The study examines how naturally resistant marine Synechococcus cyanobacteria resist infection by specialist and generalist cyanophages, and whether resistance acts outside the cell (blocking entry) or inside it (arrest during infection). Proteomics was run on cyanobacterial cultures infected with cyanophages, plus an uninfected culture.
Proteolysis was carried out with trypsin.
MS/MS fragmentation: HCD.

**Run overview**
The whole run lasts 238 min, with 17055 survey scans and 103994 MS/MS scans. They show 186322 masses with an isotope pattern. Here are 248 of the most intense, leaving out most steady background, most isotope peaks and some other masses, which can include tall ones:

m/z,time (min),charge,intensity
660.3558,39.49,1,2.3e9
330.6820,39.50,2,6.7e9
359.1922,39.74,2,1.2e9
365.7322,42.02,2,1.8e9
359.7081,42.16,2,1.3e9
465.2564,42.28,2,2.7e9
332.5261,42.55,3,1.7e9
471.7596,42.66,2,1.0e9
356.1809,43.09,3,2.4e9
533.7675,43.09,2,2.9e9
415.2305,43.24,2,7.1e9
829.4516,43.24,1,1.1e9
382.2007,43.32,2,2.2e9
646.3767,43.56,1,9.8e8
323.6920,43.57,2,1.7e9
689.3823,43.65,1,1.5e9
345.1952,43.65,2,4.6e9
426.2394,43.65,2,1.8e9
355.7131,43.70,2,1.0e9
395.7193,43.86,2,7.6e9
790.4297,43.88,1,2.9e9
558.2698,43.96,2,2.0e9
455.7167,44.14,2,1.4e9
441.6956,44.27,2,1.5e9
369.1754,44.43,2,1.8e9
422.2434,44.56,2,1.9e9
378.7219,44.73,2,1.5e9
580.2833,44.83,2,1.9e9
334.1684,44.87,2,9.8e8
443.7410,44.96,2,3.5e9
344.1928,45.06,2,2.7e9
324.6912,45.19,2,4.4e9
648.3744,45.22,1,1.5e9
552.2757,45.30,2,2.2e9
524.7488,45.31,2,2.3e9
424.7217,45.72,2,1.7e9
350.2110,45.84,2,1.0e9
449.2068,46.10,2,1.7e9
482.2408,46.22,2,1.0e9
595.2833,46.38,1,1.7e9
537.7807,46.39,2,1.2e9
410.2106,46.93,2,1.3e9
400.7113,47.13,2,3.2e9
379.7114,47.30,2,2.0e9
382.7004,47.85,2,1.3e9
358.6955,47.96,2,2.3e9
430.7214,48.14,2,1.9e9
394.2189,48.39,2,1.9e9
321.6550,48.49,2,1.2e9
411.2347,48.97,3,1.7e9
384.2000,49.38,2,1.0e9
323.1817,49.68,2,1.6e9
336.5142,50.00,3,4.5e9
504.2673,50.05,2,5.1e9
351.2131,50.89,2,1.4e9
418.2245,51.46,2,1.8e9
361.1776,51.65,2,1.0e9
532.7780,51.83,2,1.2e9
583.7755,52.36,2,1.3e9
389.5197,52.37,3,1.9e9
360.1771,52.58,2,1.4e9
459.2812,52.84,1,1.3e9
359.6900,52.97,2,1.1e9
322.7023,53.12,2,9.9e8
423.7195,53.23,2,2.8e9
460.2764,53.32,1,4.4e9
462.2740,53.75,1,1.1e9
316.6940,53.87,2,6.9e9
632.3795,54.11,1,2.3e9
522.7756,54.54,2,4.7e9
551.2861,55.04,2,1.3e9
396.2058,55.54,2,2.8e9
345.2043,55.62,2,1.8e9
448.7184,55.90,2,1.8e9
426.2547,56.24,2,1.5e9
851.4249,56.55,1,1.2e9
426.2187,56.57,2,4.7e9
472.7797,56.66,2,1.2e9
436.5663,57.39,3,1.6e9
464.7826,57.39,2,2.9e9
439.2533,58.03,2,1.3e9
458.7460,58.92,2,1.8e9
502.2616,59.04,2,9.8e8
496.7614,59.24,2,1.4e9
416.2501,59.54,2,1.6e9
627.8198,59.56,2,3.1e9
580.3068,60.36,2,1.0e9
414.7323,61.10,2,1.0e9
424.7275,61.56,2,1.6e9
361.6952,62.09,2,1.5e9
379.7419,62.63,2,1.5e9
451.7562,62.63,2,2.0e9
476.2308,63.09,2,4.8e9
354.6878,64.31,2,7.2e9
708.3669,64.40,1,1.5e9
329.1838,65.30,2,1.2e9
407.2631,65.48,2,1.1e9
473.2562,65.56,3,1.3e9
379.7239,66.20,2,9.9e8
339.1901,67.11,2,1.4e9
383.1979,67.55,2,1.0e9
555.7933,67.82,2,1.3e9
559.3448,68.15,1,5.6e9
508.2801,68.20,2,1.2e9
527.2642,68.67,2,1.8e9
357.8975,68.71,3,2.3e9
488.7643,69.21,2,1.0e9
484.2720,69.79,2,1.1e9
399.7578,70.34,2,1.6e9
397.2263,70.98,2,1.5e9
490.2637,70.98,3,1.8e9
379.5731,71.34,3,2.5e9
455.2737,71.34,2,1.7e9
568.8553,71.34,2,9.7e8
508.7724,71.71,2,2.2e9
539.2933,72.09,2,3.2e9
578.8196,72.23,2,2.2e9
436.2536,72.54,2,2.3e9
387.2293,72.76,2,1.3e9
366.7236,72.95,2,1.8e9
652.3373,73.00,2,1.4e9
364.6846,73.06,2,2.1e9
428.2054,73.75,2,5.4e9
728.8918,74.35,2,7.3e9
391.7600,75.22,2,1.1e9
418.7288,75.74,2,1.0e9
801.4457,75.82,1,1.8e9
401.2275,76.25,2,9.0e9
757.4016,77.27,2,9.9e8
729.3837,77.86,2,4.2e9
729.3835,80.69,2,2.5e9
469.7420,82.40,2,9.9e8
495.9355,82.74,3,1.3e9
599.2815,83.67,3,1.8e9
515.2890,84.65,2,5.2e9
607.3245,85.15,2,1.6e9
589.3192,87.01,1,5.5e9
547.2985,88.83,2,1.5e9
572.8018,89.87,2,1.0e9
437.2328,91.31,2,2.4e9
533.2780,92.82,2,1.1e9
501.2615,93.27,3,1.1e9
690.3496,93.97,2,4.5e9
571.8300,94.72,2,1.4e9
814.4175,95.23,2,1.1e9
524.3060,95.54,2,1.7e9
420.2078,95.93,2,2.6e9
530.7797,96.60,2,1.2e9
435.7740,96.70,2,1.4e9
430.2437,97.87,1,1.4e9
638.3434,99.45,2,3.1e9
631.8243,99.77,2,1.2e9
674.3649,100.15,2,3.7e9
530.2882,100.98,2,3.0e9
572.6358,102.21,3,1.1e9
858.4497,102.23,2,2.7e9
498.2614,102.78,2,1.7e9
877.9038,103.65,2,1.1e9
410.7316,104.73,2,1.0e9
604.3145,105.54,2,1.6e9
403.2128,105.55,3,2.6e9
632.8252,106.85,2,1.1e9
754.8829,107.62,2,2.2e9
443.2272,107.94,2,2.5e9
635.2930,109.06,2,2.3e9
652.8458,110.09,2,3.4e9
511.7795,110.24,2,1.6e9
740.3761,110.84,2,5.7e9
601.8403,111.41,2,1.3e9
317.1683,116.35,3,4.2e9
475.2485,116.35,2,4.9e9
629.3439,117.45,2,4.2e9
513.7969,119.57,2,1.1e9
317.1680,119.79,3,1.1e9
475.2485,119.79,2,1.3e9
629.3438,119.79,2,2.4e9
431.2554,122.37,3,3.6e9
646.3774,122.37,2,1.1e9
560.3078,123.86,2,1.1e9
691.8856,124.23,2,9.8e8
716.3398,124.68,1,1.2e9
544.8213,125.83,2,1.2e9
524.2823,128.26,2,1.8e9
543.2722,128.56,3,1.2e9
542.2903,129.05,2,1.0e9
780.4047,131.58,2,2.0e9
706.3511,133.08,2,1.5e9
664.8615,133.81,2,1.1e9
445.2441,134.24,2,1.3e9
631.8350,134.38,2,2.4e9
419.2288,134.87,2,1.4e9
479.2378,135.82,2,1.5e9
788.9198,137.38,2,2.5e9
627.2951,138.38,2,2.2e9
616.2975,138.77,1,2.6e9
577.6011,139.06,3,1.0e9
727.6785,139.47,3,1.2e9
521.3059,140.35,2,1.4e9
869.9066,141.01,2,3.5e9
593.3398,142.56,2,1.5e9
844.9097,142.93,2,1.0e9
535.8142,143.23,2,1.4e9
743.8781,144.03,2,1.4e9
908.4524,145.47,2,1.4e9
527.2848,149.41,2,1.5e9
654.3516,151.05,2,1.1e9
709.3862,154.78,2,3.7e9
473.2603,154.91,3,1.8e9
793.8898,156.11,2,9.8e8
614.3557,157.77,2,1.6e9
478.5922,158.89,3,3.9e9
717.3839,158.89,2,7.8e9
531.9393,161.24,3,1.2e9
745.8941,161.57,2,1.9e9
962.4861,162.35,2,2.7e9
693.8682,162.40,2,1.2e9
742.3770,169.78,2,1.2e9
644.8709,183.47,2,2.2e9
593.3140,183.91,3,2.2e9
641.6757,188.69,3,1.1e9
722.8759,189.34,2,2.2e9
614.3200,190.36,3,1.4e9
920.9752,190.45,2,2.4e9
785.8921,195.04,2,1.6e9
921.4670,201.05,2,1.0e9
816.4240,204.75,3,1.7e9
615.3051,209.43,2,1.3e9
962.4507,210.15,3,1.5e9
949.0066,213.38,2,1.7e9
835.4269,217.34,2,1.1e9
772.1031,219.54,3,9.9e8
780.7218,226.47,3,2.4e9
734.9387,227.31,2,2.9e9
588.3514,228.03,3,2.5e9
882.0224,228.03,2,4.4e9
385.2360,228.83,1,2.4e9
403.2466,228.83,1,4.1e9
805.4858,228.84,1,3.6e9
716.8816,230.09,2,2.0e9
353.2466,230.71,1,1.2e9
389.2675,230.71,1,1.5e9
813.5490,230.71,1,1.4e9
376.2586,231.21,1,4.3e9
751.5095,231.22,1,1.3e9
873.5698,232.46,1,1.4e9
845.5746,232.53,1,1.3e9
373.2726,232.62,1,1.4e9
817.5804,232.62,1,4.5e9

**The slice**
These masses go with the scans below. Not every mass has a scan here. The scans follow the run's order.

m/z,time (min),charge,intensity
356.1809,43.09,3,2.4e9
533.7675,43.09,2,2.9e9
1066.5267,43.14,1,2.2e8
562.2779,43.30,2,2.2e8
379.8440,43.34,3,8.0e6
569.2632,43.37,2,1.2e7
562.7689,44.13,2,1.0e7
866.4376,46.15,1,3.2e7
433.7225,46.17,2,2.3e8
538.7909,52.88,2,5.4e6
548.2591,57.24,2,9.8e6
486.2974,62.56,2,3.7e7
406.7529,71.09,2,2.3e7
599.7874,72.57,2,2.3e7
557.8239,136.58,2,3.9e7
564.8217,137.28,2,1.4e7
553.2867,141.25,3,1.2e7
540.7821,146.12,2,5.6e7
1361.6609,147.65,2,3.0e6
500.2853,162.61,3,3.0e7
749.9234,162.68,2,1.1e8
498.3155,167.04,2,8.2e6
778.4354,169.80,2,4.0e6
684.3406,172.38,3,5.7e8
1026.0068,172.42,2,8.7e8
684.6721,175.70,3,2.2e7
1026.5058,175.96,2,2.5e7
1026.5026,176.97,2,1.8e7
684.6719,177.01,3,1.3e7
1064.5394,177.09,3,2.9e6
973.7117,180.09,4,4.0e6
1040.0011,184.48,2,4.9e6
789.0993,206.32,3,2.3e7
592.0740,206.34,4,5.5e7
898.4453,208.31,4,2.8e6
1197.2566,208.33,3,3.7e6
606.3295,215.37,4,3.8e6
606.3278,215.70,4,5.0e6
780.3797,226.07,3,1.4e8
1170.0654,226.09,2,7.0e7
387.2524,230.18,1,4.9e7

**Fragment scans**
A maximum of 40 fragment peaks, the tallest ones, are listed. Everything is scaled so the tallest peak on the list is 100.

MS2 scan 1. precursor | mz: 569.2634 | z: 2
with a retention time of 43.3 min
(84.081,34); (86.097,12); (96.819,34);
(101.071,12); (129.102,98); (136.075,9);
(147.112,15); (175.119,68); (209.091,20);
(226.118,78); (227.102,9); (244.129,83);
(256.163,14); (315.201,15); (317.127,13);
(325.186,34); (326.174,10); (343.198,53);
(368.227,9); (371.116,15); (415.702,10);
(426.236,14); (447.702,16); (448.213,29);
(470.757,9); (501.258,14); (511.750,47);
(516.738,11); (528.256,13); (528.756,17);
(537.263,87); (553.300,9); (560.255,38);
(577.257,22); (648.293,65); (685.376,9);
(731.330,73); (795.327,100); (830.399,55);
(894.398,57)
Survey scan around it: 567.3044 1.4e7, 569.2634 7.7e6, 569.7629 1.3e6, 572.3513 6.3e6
Explained peaks: y1 +R 175.12, y4 +ASD 448.21, y5 +E 577.26, y6 +A 648.29, y7 +M(ox) 795.33, y8 +V 894.40, y8++ 447.70, y9++ +K 511.75, b2 +DK 244.13, b3 +V 343.20, y7-CH4SO 731.33, y8-CH4SO 830.40, y8-CH4SO++ 415.70, b2-H2O 226.12, b2-NH3 227.10, b3-H2O 325.19, b3-NH3 326.17, b4-CH4SO 426.24, a3 315.20, precursor-CH4SO++ 537.26, precursor-H2O++ 560.26, imm(K-NH3) 84.08
Suggested sequence: DKVM(ox)AEASDR
Confidence: 0.99

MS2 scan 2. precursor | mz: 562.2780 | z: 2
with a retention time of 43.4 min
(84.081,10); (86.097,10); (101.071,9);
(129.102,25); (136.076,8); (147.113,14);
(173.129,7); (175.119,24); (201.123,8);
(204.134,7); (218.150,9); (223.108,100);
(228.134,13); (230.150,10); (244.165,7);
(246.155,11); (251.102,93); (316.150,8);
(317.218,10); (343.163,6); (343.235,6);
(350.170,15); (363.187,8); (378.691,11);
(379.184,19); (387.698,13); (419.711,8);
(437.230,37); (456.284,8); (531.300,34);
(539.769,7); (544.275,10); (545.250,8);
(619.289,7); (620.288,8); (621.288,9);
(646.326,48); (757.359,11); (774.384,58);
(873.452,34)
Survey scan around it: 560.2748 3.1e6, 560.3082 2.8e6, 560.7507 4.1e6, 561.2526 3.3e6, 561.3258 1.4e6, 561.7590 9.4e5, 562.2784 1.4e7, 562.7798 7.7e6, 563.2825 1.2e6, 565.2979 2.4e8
Explained peaks: y1 +R 175.12, y4 +GNK(cam) 531.30, y5 +D 646.33, y6 +Q 774.38, y6++ 387.70, y7 +V 873.45, y7++ 437.23, b2 +SY 251.10, b3 +V 350.17, y6-NH3 757.36, y6-H2O++ 378.69, y6-NH3++ 379.18, a2 223.11, internal-VQ 228.13, internal-VQD 343.16, imm(Q) 101.07, imm(Y) 136.08
Suggested sequence: SYVQDGNK(cam)R
Confidence: 0.70

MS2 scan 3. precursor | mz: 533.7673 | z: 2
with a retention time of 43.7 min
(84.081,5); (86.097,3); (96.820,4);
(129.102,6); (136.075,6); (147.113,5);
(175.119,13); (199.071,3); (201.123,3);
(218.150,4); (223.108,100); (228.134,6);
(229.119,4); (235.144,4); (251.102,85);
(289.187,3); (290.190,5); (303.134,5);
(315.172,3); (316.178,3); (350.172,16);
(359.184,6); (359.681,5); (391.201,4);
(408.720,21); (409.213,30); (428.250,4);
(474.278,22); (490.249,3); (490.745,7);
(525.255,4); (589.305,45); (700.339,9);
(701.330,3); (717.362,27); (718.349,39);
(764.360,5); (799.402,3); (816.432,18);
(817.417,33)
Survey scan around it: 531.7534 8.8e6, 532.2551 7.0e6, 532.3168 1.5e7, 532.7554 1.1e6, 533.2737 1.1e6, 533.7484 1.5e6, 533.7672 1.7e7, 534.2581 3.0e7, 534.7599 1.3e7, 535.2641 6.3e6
Explained peaks: y1 +R 175.12, y4 +GNK 474.28, y5 +D 589.31, y6 +Q 717.36, y6++ 359.18, y7 +V 816.43, y7++ 408.72, y8++ +Y 490.25, b2 +SY 251.10, b3 +V 350.17, y6-NH3 700.34, y7-NH3 799.40, a2 223.11, precursor-NH3++ 525.26, internal-VQ 228.13, imm(K-NH3) 84.08, imm(Y) 136.08
Suggested sequence: SYVQDGNKR
Confidence: 0.99

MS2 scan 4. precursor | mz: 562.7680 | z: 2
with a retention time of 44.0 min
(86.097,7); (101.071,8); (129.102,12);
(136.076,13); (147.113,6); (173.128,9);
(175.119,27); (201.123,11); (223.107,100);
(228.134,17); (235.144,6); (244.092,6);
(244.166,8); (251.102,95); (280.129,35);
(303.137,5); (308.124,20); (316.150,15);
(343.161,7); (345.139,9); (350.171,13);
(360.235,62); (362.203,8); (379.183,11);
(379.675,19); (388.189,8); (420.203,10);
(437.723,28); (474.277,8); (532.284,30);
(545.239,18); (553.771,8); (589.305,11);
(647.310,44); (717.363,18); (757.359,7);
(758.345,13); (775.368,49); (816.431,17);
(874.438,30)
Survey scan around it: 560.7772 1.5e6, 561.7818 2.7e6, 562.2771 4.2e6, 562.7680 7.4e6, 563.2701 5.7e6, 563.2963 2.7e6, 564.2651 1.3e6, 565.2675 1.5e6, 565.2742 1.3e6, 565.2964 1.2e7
Relative to scan 3, the neutral mass is about 58.00 Da heavier. The peaks in common include scan 3's b2, b3 and y1. Shifted by that mass, divided by the ion's charge: that scan's y4 to 532.28, y5 to 647.31, y6 to 775.37, y6++ to 388.19, y7 to 874.44.
Explained peaks: y1 +R 175.12, y4 +GNK(cm) 532.28, y5 +D 647.31, y6 +Q 775.37, y6++ 388.19, y7 +V 874.44, y7++ 437.72, b2 +SY 251.10, b3 +V 350.17, y6-H2O 757.36, y6-NH3 758.35, y6-H2O++ 379.18, y6-NH3++ 379.68, a2 223.11, internal-VQ 228.13, internal-QD 244.09, internal-VQD 343.16, imm(Q) 101.07, imm(Y) 136.08
Suggested sequence: SYVQDGNK(cm)R
Confidence: 0.70

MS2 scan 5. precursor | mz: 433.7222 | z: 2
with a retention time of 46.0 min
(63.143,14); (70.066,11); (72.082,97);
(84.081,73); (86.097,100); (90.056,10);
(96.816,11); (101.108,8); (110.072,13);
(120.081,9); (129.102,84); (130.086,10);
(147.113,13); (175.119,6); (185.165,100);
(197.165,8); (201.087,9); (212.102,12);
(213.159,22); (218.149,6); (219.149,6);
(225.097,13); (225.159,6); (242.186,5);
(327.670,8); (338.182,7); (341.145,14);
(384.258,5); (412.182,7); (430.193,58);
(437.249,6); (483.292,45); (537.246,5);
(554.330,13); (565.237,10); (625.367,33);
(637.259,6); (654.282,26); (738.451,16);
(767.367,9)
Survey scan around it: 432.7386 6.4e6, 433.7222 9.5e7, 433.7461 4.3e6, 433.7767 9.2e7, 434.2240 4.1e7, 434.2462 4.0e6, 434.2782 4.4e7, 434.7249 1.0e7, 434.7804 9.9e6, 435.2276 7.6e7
Explained peaks: y1 +A 90.06, y4 +PNE 430.19, y6 +SH 654.28, y7 +I 767.37, b2 +VI 213.16, b4 +SH 437.25, y2-H2O 201.09, y4-H2O 412.18, y6-NH3 637.26, a2 185.17, internal-PN 212.10, internal-SH 225.10, internal-ISH 338.18, internal-PNE 341.15, imm(P) 70.07, imm(V) 72.08, imm(L/I) 86.10, imm(H) 110.07
Suggested sequence: VISHPNEA
Confidence: 0.95
Likely interfering peptide: KLAAPPAAK (2+, m/z 433.78): y1 147.11, y2 218.15, b2 242.19, b4 384.26, y5 483.29, y6 554.33, y7 625.37, y8 738.45

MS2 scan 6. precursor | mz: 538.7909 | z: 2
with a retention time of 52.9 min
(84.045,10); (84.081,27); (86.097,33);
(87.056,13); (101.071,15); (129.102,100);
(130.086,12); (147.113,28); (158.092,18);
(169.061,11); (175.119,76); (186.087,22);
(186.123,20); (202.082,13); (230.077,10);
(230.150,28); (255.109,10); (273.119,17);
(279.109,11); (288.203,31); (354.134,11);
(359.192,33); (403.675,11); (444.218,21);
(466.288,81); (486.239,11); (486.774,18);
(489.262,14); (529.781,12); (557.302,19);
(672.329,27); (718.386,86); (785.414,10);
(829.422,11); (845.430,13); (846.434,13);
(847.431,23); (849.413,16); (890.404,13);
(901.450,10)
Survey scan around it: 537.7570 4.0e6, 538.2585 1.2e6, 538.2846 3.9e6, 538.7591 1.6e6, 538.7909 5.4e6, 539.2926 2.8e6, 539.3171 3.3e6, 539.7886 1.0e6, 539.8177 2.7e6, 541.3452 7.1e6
Explained peaks: y1 +R 175.12, y7 849.41, y8++ +K 489.26, y1-NH3 158.09, y4-CH4SO 444.22, y5-CH4SO 557.30, y7-CH4SO 785.41, precursor-H2O++ 529.78, imm(E-H2O) 84.05, imm(K-NH3) 84.08, imm(L/I) 86.10
Suggested sequence: VKEVLDAM(ox)R
Confidence: 0.90

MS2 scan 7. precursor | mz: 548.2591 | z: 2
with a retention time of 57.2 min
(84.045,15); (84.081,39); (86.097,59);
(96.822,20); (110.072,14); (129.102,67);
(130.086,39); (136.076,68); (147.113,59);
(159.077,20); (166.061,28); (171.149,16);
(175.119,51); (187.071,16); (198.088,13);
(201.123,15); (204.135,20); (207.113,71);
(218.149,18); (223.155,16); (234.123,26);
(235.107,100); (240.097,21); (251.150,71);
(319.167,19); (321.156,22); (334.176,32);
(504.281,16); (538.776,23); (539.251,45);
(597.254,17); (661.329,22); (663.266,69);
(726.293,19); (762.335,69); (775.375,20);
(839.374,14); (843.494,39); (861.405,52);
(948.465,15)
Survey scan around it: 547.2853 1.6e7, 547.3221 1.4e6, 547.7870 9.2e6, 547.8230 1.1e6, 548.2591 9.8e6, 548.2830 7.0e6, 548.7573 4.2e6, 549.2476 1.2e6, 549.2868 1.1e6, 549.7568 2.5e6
Explained peaks: y1 +R 175.12, y6 663.27, y7 +V 762.34, y8 +V 861.41, b2 +YA 235.11, b3 +V 334.18, a2 207.11, precursor-H2O++ 539.25, imm(Y) 136.08
Suggested sequence: YAVVNDDSGR
Confidence: 0.99

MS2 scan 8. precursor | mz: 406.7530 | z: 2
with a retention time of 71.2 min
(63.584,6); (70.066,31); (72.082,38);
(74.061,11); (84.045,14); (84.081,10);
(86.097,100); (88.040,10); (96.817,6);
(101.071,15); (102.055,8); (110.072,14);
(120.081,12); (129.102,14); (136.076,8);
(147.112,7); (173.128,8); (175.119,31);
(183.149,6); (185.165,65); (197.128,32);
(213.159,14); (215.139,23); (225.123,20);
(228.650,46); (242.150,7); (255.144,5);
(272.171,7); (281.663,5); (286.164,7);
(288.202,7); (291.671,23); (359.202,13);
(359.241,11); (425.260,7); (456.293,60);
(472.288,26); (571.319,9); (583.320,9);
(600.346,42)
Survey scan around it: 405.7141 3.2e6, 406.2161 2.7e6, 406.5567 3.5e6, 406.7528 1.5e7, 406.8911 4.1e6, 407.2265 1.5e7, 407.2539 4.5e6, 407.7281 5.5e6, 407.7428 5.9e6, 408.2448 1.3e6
Explained peaks: y1 +R 175.12, y2 +P 272.17, y3 +S 359.20, y4 +I 472.29, y5 +Q 600.35, b2 +VI 213.16, y2-NH3 255.14, y5-NH3 583.32, y5-H2O++ 291.67, a2 185.17, internal-IQ 242.15, imm(P) 70.07, imm(V) 72.08, imm(Q-NH3) 84.05, imm(L/I) 86.10, imm(Q) 101.07
Suggested sequence: VIQISPR
Confidence: 0.99

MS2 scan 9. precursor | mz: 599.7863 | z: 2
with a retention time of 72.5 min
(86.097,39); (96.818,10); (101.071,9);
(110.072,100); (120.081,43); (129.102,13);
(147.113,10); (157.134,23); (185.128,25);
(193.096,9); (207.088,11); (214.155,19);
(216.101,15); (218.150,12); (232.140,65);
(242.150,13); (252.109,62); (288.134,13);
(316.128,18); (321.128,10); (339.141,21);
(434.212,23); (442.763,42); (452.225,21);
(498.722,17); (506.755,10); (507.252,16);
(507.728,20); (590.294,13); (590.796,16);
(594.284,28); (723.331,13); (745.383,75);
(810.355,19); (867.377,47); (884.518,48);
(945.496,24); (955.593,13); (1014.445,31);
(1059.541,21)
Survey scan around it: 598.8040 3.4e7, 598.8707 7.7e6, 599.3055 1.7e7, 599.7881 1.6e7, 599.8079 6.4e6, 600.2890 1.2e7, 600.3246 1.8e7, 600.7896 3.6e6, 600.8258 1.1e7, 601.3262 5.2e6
Explained peaks: y2 +GR 232.14, y5 +STS 507.25, y6 +S 594.28, y7 +E 723.33, y8 +S 810.36, y9 +G 867.38, y10 +F 1014.45, y10++ 507.73, b2 +LA 185.13, y10-H2O++ 498.72, a2 157.13, imm(L/I) 86.10, imm(F) 120.08
Suggested sequence: LAFGSESSTSGR
Confidence: 0.99

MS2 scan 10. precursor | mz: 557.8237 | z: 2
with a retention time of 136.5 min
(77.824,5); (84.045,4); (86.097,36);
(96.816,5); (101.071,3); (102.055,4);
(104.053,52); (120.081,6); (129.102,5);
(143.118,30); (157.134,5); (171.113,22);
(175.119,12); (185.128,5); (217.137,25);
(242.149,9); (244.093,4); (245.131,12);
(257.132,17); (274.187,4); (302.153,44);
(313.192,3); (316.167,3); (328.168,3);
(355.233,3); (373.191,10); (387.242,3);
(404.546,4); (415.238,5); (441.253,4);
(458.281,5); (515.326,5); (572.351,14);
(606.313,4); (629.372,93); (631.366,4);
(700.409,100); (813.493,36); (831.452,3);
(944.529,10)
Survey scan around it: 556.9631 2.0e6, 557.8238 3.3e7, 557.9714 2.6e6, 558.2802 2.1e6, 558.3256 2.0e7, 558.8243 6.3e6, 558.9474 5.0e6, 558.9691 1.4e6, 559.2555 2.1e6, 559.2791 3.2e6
Explained peaks: y1 +R 175.12, y2 +V 274.19, y5 +GAL 515.33, y6 +G 572.35, y7 +G 629.37, y8 +A 700.41, y9 +L 813.49, y10 +M 944.53, b2 +GI 171.11, b3 +M 302.15, b4 +L 415.24, a2 143.12, a4 387.24, internal-LA-CO 157.13, internal-LA 185.13, internal-IM-CO 217.14, internal-LAG 242.15, internal-IM 245.13, internal-MLA 316.17, internal-MLAG 373.19, imm(L/I) 86.10, imm(M) 104.05
Suggested sequence: GIMLAGGGALVR
Confidence: 0.99

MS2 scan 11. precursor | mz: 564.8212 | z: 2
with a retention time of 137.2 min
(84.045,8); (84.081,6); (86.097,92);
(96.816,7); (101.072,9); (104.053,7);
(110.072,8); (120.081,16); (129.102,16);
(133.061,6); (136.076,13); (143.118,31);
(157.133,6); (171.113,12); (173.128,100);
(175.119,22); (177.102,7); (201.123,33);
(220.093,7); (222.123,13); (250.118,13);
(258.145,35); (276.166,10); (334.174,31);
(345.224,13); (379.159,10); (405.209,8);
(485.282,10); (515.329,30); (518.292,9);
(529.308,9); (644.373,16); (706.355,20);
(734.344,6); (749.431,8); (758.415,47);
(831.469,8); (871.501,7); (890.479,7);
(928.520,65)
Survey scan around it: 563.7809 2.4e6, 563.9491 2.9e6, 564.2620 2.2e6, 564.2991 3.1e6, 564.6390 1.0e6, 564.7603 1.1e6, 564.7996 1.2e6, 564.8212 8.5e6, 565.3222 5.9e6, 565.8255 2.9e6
Explained peaks: y1 +R 175.12, y3 +GL 345.22, y5 +GL 515.33, y6 +E 644.37, y7 +N 758.42, y8 +L 871.50, y9 +G 928.52, b2 +SL 201.12, b3 +G 258.15, a2 173.13, internal-LG-CO 143.12, internal-LG 171.11, imm(E-H2O) 84.05, imm(L/I) 86.10
Suggested sequence: SLGLNEGLGLR
Confidence: 0.99

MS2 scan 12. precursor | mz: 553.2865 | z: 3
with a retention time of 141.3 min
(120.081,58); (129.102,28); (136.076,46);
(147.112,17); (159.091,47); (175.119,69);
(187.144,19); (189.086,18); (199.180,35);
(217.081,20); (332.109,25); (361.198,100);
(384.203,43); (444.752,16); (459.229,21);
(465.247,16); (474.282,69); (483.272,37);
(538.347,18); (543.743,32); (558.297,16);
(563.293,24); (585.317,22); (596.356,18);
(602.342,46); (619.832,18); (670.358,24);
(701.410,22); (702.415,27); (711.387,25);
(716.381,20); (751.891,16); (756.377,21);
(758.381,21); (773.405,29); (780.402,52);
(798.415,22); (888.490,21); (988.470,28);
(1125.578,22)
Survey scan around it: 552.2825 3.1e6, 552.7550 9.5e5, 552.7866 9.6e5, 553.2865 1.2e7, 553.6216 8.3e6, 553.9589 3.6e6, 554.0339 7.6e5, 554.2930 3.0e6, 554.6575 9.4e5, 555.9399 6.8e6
Explained peaks: y1 +R 175.12, y2 +W 361.20, y3 +L 474.28, y4 +Q 602.34, y5 +N 716.38, y6 +G 773.41, b3 +FVH 384.20, b4 +V 483.27, b5 +I 596.36, b6 +D 711.39, b7 +S 798.42, y4-NH3 585.32, y6-NH3 756.38, b7-H2O 780.40, internal-HVID 465.25, imm(F) 120.08, imm(W) 159.09
Suggested sequence: FVHVIDSSGNQLWR
Confidence: 0.99

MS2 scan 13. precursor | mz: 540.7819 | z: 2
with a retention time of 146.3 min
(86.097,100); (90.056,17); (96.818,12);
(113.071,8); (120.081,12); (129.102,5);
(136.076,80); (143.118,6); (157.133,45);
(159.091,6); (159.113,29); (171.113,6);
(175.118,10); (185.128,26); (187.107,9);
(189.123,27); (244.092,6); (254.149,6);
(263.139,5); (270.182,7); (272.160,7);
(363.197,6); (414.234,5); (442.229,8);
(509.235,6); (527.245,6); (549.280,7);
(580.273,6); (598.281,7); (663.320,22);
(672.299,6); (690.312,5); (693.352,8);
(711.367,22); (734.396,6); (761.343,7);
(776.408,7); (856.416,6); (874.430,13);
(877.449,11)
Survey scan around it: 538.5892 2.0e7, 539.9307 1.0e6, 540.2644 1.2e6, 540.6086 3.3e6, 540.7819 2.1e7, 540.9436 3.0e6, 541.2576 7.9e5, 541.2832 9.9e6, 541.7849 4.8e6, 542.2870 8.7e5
Explained peaks: none
Suggested sequence: not identified

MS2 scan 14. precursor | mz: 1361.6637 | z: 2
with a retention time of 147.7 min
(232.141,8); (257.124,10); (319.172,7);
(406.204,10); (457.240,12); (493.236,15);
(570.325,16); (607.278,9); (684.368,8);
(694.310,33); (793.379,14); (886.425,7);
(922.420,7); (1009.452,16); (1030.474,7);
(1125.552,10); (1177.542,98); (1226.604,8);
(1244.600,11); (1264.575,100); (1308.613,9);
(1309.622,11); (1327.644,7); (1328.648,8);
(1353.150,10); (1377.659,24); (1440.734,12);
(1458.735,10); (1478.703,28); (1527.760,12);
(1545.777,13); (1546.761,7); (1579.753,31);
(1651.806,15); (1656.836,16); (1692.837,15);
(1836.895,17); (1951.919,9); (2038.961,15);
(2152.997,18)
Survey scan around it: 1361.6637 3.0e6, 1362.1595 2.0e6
Explained peaks: y2 +GR 232.14, y3 +S 319.17, y4 +S 406.20, y5 +S 493.24, y6 +N 607.28, y7 +S 694.31, y8 +V 793.38, y9 +E 922.42, y10 +S 1009.45, y12 +PA 1177.54, y13 +S 1264.58, y14 +L 1377.66, y15 +T 1478.70, y16 +T 1579.75, y17 +L 1692.84, y19 +GS 1836.90, y20 +D 1951.92, y21 +S 2038.96, y22 +N 2153.00, b4 457.24, b5 +L 570.33, b6 +N 684.37, b8 +SD 886.43, b10 +GS 1030.47, b12 +LT 1244.60, b14 +TL 1458.74, b15 +S 1545.78, y26-NH3++ 1309.62, b11-H2O 1125.55, b12-H2O 1226.60, b13-H2O 1327.64, b14-H2O 1440.73, b15-H2O 1527.76, precursor-NH3++ 1353.15, internal-QQ 257.12, b13-H2O isotope 1328.65
Suggested sequence: SIQQLNSDGSLTTLSPASEVSNSSSGR
Confidence: 0.99

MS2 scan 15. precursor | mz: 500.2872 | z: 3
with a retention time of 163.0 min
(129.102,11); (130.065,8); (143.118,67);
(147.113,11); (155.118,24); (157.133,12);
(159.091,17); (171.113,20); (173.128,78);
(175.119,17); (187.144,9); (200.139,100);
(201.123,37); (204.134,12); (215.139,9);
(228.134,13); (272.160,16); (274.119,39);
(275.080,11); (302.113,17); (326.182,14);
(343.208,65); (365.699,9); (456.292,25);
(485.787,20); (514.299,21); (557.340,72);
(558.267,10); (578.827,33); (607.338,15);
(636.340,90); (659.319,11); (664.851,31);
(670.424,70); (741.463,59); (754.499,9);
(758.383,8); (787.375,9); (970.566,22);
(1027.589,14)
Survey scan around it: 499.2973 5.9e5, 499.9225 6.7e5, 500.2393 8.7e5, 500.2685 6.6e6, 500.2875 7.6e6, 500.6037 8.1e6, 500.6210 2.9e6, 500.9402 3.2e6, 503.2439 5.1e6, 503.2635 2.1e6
Explained peaks: y1 +R 175.12, y3 +PA 343.21, y4 +I 456.29, y5 +T 557.34, y6 +L 670.42, y7 +A 741.46, b2 +TV 201.12, b3 +A 272.16, b6 +IC(cam)N 659.32, b7 +V 758.38, y3-NH3 326.18, a2 173.13, internal-VA-CO 143.12, internal-VA 171.11, internal-LT-CO 187.14, internal-LT 215.14, internal-C(cam)N 275.08
Suggested sequence: TVAIC(cam)NVALTIPAR
Confidence: 0.99

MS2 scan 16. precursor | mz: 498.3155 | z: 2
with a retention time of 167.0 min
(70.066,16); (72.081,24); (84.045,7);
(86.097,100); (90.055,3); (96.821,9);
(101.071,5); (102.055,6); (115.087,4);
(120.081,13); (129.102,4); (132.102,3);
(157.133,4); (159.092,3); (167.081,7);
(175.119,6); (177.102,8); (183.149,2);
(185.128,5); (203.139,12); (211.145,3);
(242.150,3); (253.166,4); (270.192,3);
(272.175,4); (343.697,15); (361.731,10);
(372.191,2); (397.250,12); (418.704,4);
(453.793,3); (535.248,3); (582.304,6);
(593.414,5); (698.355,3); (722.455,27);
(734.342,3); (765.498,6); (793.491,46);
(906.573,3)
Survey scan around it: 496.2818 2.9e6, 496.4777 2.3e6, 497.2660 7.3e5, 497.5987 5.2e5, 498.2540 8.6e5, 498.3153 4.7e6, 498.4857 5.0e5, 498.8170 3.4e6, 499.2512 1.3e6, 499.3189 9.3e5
Explained peaks: y1 +A 90.06, y2 +L 203.14, b2 +LR 270.19, b5 +PLL 593.41, b6 +E 722.46, b6++ 361.73, b7 +A 793.49, b7++ 397.25, b8 +L 906.57, b8++ 453.79, y2-H2O 185.13, b2-NH3 253.17, a7 765.50, internal-PL-CO 183.15, internal-PL 211.15, imm(P) 70.07, imm(E-H2O) 84.05, imm(L/I) 86.10, imm(E) 102.06
Suggested sequence: LRPLLEALA
Confidence: 0.95

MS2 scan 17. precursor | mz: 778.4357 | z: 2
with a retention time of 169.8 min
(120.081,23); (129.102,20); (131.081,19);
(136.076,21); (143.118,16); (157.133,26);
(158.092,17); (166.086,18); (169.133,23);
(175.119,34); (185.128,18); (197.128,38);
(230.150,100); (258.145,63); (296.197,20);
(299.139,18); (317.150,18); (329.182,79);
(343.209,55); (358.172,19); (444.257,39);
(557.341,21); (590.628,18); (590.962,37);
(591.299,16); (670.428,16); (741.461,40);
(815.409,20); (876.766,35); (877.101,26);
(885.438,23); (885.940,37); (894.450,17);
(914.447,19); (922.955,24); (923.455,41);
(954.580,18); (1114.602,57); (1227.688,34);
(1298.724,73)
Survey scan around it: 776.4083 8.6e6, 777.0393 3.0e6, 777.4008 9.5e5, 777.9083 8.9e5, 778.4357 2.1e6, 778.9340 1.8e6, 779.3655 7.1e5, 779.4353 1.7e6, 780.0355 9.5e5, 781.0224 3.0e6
Explained peaks: y1 +R 175.12, y3 +PA 343.21, y5 +TI 557.34, y6 +L 670.43, y7 +A 741.46, y9 +NV 954.58, y10 +C(cam) 1114.60, y11 +I 1227.69, y12 +A 1298.72, b2 +(cam)-TV 258.15, b3 +A 329.18, b7 815.41, y1-NH3 158.09, a1 131.08, a2 230.15, internal-AI-CO 157.13, internal-AI 185.13
Suggested sequence: (cam)-TVAIC(cam)NVALTIPAR
Confidence: 0.50

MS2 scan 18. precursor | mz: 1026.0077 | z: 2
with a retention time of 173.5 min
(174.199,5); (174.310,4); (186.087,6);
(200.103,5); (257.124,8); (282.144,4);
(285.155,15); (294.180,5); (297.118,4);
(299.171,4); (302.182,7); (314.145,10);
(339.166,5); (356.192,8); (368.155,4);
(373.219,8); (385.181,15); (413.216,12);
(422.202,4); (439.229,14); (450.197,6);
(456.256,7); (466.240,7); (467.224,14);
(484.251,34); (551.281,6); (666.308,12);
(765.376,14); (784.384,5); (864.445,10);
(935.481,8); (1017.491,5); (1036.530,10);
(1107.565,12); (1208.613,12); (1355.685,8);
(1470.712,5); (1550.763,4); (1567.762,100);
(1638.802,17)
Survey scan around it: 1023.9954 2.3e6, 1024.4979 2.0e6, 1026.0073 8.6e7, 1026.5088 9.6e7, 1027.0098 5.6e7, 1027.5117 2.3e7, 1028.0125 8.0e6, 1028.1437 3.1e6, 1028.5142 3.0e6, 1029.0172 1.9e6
Explained peaks: y2 +FK 294.18, y4 +QE 551.28, y5 +D 666.31, y6 +V 765.38, y7 +V 864.45, y8 +A 935.48, y9 +T 1036.53, y10 +A 1107.57, y11 +T 1208.61, y12 +F 1355.69, y13 +D 1470.71, y14 +P 1567.76, y14++ 784.38, y15 +A 1638.80, b3 +VGQ 285.16, b4 +Q 413.22, b5 +A 484.25, b5-H2O 466.24, b5-NH3 467.22, a5 456.26, precursor-NH3++ 1017.49, internal-GQ 186.09, internal-QA 200.10, internal-QQ 257.12, internal-GQQ 314.15, internal-GQQA 385.18
Suggested sequence: VGQQAPDFTATAVVDQEFK
Confidence: 0.99

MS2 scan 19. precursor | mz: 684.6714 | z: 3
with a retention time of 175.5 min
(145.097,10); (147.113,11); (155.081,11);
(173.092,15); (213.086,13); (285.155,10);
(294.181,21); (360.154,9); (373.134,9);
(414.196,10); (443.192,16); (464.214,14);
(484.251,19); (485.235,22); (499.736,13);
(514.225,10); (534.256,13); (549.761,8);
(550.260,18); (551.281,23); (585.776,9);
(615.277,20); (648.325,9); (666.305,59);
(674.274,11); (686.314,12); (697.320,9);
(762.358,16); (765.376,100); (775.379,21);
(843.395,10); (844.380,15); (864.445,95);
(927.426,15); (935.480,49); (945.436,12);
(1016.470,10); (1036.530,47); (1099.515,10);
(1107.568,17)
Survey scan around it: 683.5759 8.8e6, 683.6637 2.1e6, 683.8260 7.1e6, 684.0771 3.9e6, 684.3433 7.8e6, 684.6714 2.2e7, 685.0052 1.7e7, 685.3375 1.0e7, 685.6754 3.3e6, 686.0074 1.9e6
Compared with scan 18, the neutral mass is about 0.99 Da heavier. Recurring here: scan 18's y2, y4, y5, y6, y7, y8, y9 and y10. Moved by the same mass: that scan's b4 to 414.20, b5 to 485.24.
Explained peaks: y1 +K 147.11, y2 +F 294.18, y4 +QE 551.28, y5 +D 666.31, y6 +V 765.38, y7 +V 864.45, y8 +A 935.48, y9 +T 1036.53, y10 +A 1107.57, b3 +VGQ 285.16, b4 +Q(deam) 414.20, b5 +A 485.24, b7 +PD 697.32, b8 +F 844.38, b9 +T 945.44, b10 +A 1016.47, y4-NH3 534.26, y14-H2O++ 775.38, b9-H2O 927.43, b11-H2O 1099.52, internal-TA-CO 145.10, internal-TA-H2O 155.08, internal-TA 173.09, internal-PD 213.09, internal-PDF 360.15, internal-DQE 373.13
Suggested sequence: VGQQ(deam)APDFTATAVVDQEFK
Confidence: 0.95

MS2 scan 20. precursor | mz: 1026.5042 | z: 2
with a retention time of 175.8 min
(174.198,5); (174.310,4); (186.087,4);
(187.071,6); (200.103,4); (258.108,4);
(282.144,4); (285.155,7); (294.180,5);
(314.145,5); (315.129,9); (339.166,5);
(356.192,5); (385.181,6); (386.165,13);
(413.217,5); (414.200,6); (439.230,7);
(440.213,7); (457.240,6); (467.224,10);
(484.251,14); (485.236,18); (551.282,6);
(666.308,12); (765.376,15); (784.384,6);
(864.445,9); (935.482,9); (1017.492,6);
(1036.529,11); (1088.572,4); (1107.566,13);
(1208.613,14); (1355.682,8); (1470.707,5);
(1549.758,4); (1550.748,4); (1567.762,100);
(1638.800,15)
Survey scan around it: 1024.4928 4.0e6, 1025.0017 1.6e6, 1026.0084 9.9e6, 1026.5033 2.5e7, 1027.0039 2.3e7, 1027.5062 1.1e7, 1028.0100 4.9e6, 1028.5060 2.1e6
Explained peaks: y2 +FK 294.18, y4 +QE 551.28, y5 +D 666.31, y6 +V 765.38, y7 +V 864.45, y8 +A 935.48, y9 +T 1036.53, y10 +A 1107.57, y11 +T 1208.61, y12 +F 1355.68, y13 +D 1470.71, y14 +P 1567.76, y14++ 784.38, y15 +A 1638.80, b3 +VGQ 285.16, b4 +Q 413.22, b5 +A 484.25, y14-H2O 1549.76, y14-NH3 1550.75, b5-NH3 467.22, precursor-NH3++ 1017.49, internal-GQ 186.09, internal-QA 200.10, internal-QE 258.11, internal-GQQ 314.15, internal-GQQA 385.18
Suggested sequence: VGQQAPDFTATAVVDQEFK picked at isotope +1
Confidence: 0.85

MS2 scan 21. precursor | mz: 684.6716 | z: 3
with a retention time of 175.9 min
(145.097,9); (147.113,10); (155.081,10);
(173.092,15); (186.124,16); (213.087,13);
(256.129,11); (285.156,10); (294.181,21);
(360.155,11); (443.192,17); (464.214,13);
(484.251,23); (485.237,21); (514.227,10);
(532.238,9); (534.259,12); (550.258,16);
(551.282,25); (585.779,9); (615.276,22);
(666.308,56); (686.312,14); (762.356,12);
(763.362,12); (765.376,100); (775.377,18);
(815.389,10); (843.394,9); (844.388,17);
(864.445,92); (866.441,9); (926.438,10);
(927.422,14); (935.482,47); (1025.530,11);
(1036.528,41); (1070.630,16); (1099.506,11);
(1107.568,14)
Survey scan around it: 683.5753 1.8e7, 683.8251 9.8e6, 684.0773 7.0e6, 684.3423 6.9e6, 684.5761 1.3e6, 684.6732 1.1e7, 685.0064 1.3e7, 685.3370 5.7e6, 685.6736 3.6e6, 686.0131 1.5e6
Explained peaks: y1 +K 147.11, y2 +F 294.18, y4 +QE 551.28, y5 +D 666.31, y6 +V 765.38, y7 +V 864.45, y8 +A 935.48, y9 +T 1036.53, y10 +A 1107.57, b3 +VGQ 285.16, b5 +QA 484.25, b8 +PDF 843.39, y4-NH3 534.26, y14-H2O++ 775.38, b9-H2O 926.44, b9-NH3 927.42, b11-NH3 1099.51, internal-TA-CO 145.10, internal-TA-H2O 155.08, internal-TA 173.09, internal-PD 213.09, internal-PDF 360.16, internal-PDFTA 532.24
Suggested sequence: VGQQAPDFTATAVVDQEFK picked at isotope +1
Confidence: 0.70
Could also be: VGQQ(deam)APDFTATAVVDQEFK, 0.15
A deamidated peptide is hard to tell from a heavier isotope of the unmodified one.

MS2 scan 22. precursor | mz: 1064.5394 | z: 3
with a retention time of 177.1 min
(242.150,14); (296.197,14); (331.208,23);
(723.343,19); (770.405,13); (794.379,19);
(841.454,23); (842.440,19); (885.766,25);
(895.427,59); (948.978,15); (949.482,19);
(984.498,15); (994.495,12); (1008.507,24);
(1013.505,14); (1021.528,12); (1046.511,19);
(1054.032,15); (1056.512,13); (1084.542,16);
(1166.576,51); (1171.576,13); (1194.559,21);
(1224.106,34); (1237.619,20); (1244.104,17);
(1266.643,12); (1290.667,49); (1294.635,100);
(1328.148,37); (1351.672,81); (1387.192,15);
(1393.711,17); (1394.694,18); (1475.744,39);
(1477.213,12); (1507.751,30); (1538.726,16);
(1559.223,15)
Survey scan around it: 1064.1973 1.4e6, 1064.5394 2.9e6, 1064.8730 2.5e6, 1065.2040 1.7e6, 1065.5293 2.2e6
Explained peaks: y3 +GVR 331.21, y6 +NYD 723.34, y7 +A 794.38, y8 +T 895.43, y9 +I 1008.51, y11 +GT 1166.58, y12 +A 1237.62, y13 +G 1294.64, y14 +V 1393.71, y15 +N 1507.75, y21++ 1054.03, b7 841.45, b9 +GD 1013.51, b10 +A 1084.54, b11 +S 1171.58, b18++ 948.98, b12-H2O 1266.64, b18++ isotope 949.48
Suggested sequence: INHLSYIGDASLGENVNVGAGTITANYDGVR picked at isotope +1
Confidence: 0.90

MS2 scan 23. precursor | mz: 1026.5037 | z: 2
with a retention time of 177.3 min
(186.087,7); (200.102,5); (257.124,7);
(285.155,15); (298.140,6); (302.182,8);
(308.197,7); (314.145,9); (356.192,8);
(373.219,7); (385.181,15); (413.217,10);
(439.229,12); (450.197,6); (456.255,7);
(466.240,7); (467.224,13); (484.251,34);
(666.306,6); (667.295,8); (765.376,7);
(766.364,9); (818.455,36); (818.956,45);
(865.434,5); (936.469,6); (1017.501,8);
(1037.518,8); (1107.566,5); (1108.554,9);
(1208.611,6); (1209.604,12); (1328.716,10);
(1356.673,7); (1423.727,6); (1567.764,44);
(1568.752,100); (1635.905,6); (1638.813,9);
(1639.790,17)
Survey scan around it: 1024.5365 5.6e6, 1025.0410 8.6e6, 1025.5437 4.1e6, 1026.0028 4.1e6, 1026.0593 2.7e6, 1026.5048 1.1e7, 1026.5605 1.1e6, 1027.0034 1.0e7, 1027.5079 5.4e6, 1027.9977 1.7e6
Relative to scan 18, the neutral mass is about 0.99 Da heavier. Shared peaks include scan 18's b3, b4 and b5. Shifted by that mass: that scan's y5 to 667.30, y6 to 766.36, y7 to 865.43, y8 to 936.47, y9 to 1037.52.
Explained peaks: y5 667.30, y6 +V 766.36, y7 +V 865.43, y8 +A 936.47, y9 +T 1037.52, y10 +A 1108.55, y11 +T 1209.60, y12 +F 1356.67, y14 +PD 1568.75, y15 +A 1639.79, b3 +VGQ 285.16, b4 +Q 413.22, b5 +A 484.25, b5-H2O 466.24, b5-NH3 467.22, a5 456.26, precursor-H2O++ 1017.50, internal-GQ 186.09, internal-QA 200.10, internal-QQ 257.12, internal-GQQ 314.15, internal-GQQA 385.18
Suggested sequence: VGQQAPDFTATAVVDQ(deam)EFK
Confidence: 0.90

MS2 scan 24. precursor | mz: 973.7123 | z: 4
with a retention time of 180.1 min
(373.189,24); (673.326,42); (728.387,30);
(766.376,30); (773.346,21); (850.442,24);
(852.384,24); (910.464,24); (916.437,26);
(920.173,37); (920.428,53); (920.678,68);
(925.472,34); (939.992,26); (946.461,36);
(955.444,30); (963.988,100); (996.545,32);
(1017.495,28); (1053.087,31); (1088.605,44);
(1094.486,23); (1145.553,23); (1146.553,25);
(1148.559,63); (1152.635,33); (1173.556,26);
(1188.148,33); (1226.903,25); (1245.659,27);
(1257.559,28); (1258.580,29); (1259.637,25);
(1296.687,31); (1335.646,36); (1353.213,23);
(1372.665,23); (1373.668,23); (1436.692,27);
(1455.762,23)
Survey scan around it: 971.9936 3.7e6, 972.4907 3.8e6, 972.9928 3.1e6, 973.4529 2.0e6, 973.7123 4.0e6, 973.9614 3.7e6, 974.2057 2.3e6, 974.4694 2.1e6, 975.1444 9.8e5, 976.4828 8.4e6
Explained peaks: y8 925.47, y20++ 1148.56, y33++++ 920.17, b3 +VIC(cam) 373.19, b7 773.35, y15-NH3++ 852.38, y33++++ isotope 920.43, y33++++ 2nd isotope 920.68
Suggested sequence: VIC(cam)N(deam)GEVVM(ox)TTGSTQPEIHVDVWSGNHPFFTGTQK picked at isotope +2
Confidence: 0.55

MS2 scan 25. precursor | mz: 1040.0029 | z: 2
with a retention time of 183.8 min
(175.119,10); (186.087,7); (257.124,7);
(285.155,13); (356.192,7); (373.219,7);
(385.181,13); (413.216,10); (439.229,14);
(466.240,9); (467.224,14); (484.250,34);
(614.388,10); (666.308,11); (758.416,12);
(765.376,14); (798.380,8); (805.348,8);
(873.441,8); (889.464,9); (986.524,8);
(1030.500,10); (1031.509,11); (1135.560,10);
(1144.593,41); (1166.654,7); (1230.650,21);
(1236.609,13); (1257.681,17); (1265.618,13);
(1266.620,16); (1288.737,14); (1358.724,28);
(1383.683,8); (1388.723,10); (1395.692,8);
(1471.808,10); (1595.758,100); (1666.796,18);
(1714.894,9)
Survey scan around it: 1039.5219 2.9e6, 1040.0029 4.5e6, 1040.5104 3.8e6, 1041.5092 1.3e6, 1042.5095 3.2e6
Explained peaks: y5 666.31, y6 +V 765.38, y10 1135.56, y11 +T 1236.61, y12 +F 1383.68, y14 +PD 1595.76, y14++ 798.38, y15 +A 1666.80, b3 +VGQ 285.16, b4 +Q 413.22, b5 +A 484.25, b5-H2O 466.24, b5-NH3 467.22, b14-H2O 1395.69, internal-GQ 186.09, internal-QQ 257.12, internal-GQQA 385.18
Suggested sequence: VGQQAPDFTAT(fo)AVVDQEFK
Confidence: 0.35

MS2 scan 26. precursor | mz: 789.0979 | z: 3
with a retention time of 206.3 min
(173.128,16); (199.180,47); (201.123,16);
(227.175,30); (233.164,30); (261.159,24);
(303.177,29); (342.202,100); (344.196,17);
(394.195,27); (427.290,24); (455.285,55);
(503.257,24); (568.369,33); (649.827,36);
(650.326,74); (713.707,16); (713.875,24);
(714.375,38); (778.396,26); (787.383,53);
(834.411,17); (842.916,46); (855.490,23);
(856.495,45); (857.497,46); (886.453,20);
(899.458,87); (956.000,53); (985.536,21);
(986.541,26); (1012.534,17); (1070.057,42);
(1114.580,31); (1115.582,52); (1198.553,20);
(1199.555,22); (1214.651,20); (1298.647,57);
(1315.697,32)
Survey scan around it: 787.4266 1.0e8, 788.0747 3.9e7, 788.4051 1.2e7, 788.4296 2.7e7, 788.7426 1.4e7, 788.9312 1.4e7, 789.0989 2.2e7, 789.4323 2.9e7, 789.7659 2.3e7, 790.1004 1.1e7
Explained peaks: y2 +QR 303.18, y4 +AE 503.26, y5 +F 650.33, y6 +H 787.38, y6++ 394.20, y7 +V 886.45, y11 1298.65, y11++ 649.83, y12++ +K 713.88, y13++ +E 778.40, y14++ +E 842.92, y15++ +L 899.46, y16++ +L 956.00, y17++ +L 1012.53, y18++ +D 1070.06, y18+++ 713.71, b2 +LL 227.18, b3 +D 342.20, b4 +L 455.29, b5 +L 568.37, a2 199.18, a4 427.29, internal-SI-CO 173.13, internal-SI 201.12, y12++ isotope 714.38
Suggested sequence: LLDLLLEEKPDSIVHFAEQR
Confidence: 0.99

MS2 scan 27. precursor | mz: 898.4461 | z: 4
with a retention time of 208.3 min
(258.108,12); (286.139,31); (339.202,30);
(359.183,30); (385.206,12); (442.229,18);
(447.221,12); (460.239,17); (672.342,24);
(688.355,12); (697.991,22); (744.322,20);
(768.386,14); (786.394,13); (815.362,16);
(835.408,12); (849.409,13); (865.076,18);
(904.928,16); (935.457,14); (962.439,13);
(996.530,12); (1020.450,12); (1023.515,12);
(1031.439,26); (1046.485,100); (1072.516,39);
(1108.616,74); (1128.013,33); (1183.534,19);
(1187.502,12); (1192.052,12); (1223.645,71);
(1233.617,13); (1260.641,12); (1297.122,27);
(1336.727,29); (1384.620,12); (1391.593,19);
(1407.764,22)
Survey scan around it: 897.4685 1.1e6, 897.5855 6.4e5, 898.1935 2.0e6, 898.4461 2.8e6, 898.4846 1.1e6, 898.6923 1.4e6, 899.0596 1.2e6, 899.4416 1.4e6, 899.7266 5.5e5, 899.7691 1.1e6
Explained peaks: y9 1072.52, y15++ 904.93, y16++ +D 962.44, y18++ +PA 1046.49, y18+++ 697.99, y19++ +Y 1128.01, y20++ +Q 1192.05, y22++ +PI 1297.12, y22+++ 865.08, b3 +GDL 286.14, b4 +V 385.21, b9 786.39, b11 +PL 996.53, y20-NH3++ 1183.53, b9-H2O 768.39, internal-EQ 258.11, internal-PIQ 339.20
Suggested sequence: GDLVASATAPLPIQYPADGWVEQHPGDIWNSQR picked at isotope +2
Confidence: 0.90

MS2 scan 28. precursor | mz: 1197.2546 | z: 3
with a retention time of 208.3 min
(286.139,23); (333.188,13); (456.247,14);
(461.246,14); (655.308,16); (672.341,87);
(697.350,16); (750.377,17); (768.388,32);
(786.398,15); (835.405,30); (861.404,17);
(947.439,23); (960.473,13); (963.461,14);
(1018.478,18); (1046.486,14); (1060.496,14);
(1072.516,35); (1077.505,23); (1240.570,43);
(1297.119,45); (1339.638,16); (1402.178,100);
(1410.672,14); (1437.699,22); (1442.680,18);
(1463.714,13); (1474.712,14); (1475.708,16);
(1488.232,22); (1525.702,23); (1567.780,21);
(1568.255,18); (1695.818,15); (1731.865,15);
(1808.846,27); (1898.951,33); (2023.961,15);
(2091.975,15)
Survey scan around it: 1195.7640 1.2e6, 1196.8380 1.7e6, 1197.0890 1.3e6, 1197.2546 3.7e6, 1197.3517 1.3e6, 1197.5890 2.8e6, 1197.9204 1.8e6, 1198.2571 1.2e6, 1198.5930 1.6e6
Explained peaks: y9 1072.52, y15 1808.85, y18 +PAD 2091.98, y18++ 1046.49, y22++ 1297.12, y24++ +PL 1402.18, y25++ +A 1437.70, y26++ +T 1488.23, b3 +GDL 286.14, b5 +VA 456.25, b9 786.40, b8-H2O 697.35, b9-H2O 768.39
Suggested sequence: GDLVASATAPLPIQYPADGWVEQHPGDIWNSQR picked at isotope +1
Confidence: 0.90

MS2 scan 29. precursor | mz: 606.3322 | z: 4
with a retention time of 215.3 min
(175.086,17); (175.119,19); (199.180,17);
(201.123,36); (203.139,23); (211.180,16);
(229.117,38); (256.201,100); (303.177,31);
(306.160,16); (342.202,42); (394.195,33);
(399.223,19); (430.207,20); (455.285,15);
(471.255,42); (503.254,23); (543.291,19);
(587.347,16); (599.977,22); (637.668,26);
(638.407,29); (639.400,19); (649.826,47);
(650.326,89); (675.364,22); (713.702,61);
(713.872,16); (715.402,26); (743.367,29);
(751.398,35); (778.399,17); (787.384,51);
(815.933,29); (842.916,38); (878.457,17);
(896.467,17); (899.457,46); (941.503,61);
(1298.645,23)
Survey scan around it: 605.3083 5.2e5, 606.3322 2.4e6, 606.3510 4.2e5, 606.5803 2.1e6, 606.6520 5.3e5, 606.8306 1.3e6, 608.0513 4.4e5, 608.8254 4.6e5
Explained peaks: none
Suggested sequence: not identified

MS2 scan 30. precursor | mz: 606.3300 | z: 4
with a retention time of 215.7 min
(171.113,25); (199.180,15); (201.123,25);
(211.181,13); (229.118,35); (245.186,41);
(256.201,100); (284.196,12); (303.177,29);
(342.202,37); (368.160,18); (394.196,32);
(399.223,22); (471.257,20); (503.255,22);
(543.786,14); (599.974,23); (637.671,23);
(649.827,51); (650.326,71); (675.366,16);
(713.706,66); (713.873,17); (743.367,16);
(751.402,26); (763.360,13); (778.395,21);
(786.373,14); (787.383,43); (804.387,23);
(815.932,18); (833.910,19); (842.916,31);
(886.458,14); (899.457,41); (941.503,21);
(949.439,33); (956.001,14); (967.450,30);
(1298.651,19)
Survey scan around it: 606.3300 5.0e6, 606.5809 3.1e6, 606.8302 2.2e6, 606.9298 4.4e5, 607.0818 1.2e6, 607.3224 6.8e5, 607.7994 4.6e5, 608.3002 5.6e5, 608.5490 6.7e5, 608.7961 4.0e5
Explained peaks: y2 +QR 303.18, y4 +AE 503.26, y5 +F 650.33, y6 +H 787.38, y6++ 394.20, y7 +V 886.46, y9++ +SI 543.79, y11 +PD 1298.65, y11++ 649.83, y12++ +K 713.87, y13++ +E 778.40, y14++ +E 842.92, y15++ +L 899.46, y15+++ 599.97, y16++ +L 956.00, y16+++ 637.67, y17+++ +L 675.37, y18+++ +D 713.71, y19+++ +L 751.40, b1 +(cam)-L 171.11, b2 +L 284.20, b3 +D 399.22, y14-H2O++ 833.91, a2 256.20, internal-SI 201.12, internal-LD 229.12, internal-LDL 342.20
Suggested sequence: (cam)-LLDLLLEEKPDSIVHFAEQR
Confidence: 0.45

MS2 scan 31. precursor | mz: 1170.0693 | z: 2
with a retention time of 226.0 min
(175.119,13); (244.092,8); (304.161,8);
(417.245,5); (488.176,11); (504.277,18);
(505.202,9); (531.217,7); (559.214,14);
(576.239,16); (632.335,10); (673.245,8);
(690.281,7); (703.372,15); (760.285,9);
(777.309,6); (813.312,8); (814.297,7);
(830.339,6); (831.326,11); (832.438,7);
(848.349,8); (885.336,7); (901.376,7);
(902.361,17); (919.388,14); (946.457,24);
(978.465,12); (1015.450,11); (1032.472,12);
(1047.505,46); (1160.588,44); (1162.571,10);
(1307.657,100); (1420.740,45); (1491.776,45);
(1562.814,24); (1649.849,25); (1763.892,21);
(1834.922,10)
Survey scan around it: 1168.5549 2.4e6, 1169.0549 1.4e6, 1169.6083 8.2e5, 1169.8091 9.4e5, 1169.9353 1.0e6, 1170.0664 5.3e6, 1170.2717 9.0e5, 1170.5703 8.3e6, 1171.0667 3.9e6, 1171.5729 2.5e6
Explained peaks: y1 +R 175.12, y2 +E 304.16, y3 +L 417.25, y4 +S 504.28, y5 +Q 632.34, y6 +A 703.37, y8 +NE 946.46, y9 +T 1047.51, y10 +L 1160.59, y11 +F 1307.66, y12 +I 1420.74, y13 +A 1491.78, y14 +A 1562.81, y15 +S 1649.85, y16 +N 1763.89, y17 +A 1834.92, b3 +AGD 244.09, b5 +FN 505.20, b6 +A 576.24, b7 +N 690.28, b8 +S 777.31, b9 +A 848.35, b10 +A 919.39, b11 +I 1032.47, b5-NH3 488.18, b6-NH3 559.21, b8-NH3 760.29, b9-H2O 830.34, b9-NH3 831.33, b10-H2O 901.38, b10-NH3 902.36, b11-NH3 1015.45
Suggested sequence: AGDFNANSAAIFLTNEAQSLER
Confidence: 0.99

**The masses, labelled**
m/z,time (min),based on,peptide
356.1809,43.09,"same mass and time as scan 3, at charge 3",SYVQDGNKR
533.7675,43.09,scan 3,SYVQDGNKR
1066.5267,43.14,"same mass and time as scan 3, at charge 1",SYVQDGNKR
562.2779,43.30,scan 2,SYVQDGNK(cam)R (uncertain)
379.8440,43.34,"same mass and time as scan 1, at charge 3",DKVM(ox)AEASDR
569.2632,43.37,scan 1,DKVM(ox)AEASDR
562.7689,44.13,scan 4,SYVQDGNK(cm)R (uncertain)
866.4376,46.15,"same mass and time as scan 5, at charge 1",VISHPNEA
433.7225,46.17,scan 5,VISHPNEA
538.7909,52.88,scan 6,VKEVLDAM(ox)R
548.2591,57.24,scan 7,YAVVNDDSGR
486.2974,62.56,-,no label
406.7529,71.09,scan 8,VIQISPR
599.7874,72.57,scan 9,LAFGSESSTSGR
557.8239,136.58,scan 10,GIMLAGGGALVR
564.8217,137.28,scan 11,SLGLNEGLGLR
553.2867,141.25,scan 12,FVHVIDSSGNQLWR
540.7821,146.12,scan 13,no label
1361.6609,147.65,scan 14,SIQQLNSDGSLTTLSPASEVSNSSSGR
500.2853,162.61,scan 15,TVAIC(cam)NVALTIPAR
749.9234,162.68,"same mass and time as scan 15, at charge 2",TVAIC(cam)NVALTIPAR
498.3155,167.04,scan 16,LRPLLEALA
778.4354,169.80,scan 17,(cam)-TVAIC(cam)NVALTIPAR (only a guess)
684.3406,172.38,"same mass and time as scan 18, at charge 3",VGQQAPDFTATAVVDQEFK
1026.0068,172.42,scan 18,VGQQAPDFTATAVVDQEFK
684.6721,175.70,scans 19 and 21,VGQQ(deam)APDFTATAVVDQEFK
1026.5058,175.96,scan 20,VGQQAPDFTATAVVDQEFK picked at isotope +1
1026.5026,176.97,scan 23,VGQQAPDFTATAVVDQ(deam)EFK
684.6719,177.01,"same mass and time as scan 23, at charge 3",VGQQAPDFTATAVVDQ(deam)EFK
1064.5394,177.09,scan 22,INHLSYIGDASLGENVNVGAGTITANYDGVR picked at isotope +1
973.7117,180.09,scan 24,VIC(cam)N(deam)GEVVM(ox)TTGSTQPEIHVDVWSGNHPFFTGTQK picked at isotope +2 (uncertain)
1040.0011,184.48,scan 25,VGQQAPDFTAT(fo)AVVDQEFK (only a guess)
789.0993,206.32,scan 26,LLDLLLEEKPDSIVHFAEQR
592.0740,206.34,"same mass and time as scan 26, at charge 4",LLDLLLEEKPDSIVHFAEQR
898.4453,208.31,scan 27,GDLVASATAPLPIQYPADGWVEQHPGDIWNSQR picked at isotope +2
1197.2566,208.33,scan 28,GDLVASATAPLPIQYPADGWVEQHPGDIWNSQR picked at isotope +1
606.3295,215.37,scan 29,no label
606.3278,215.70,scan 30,(cam)-LLDLLLEEKPDSIVHFAEQR (only a guess)
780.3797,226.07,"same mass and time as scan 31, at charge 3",AGDFNANSAAIFLTNEAQSLER
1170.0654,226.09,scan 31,AGDFNANSAAIFLTNEAQSLER
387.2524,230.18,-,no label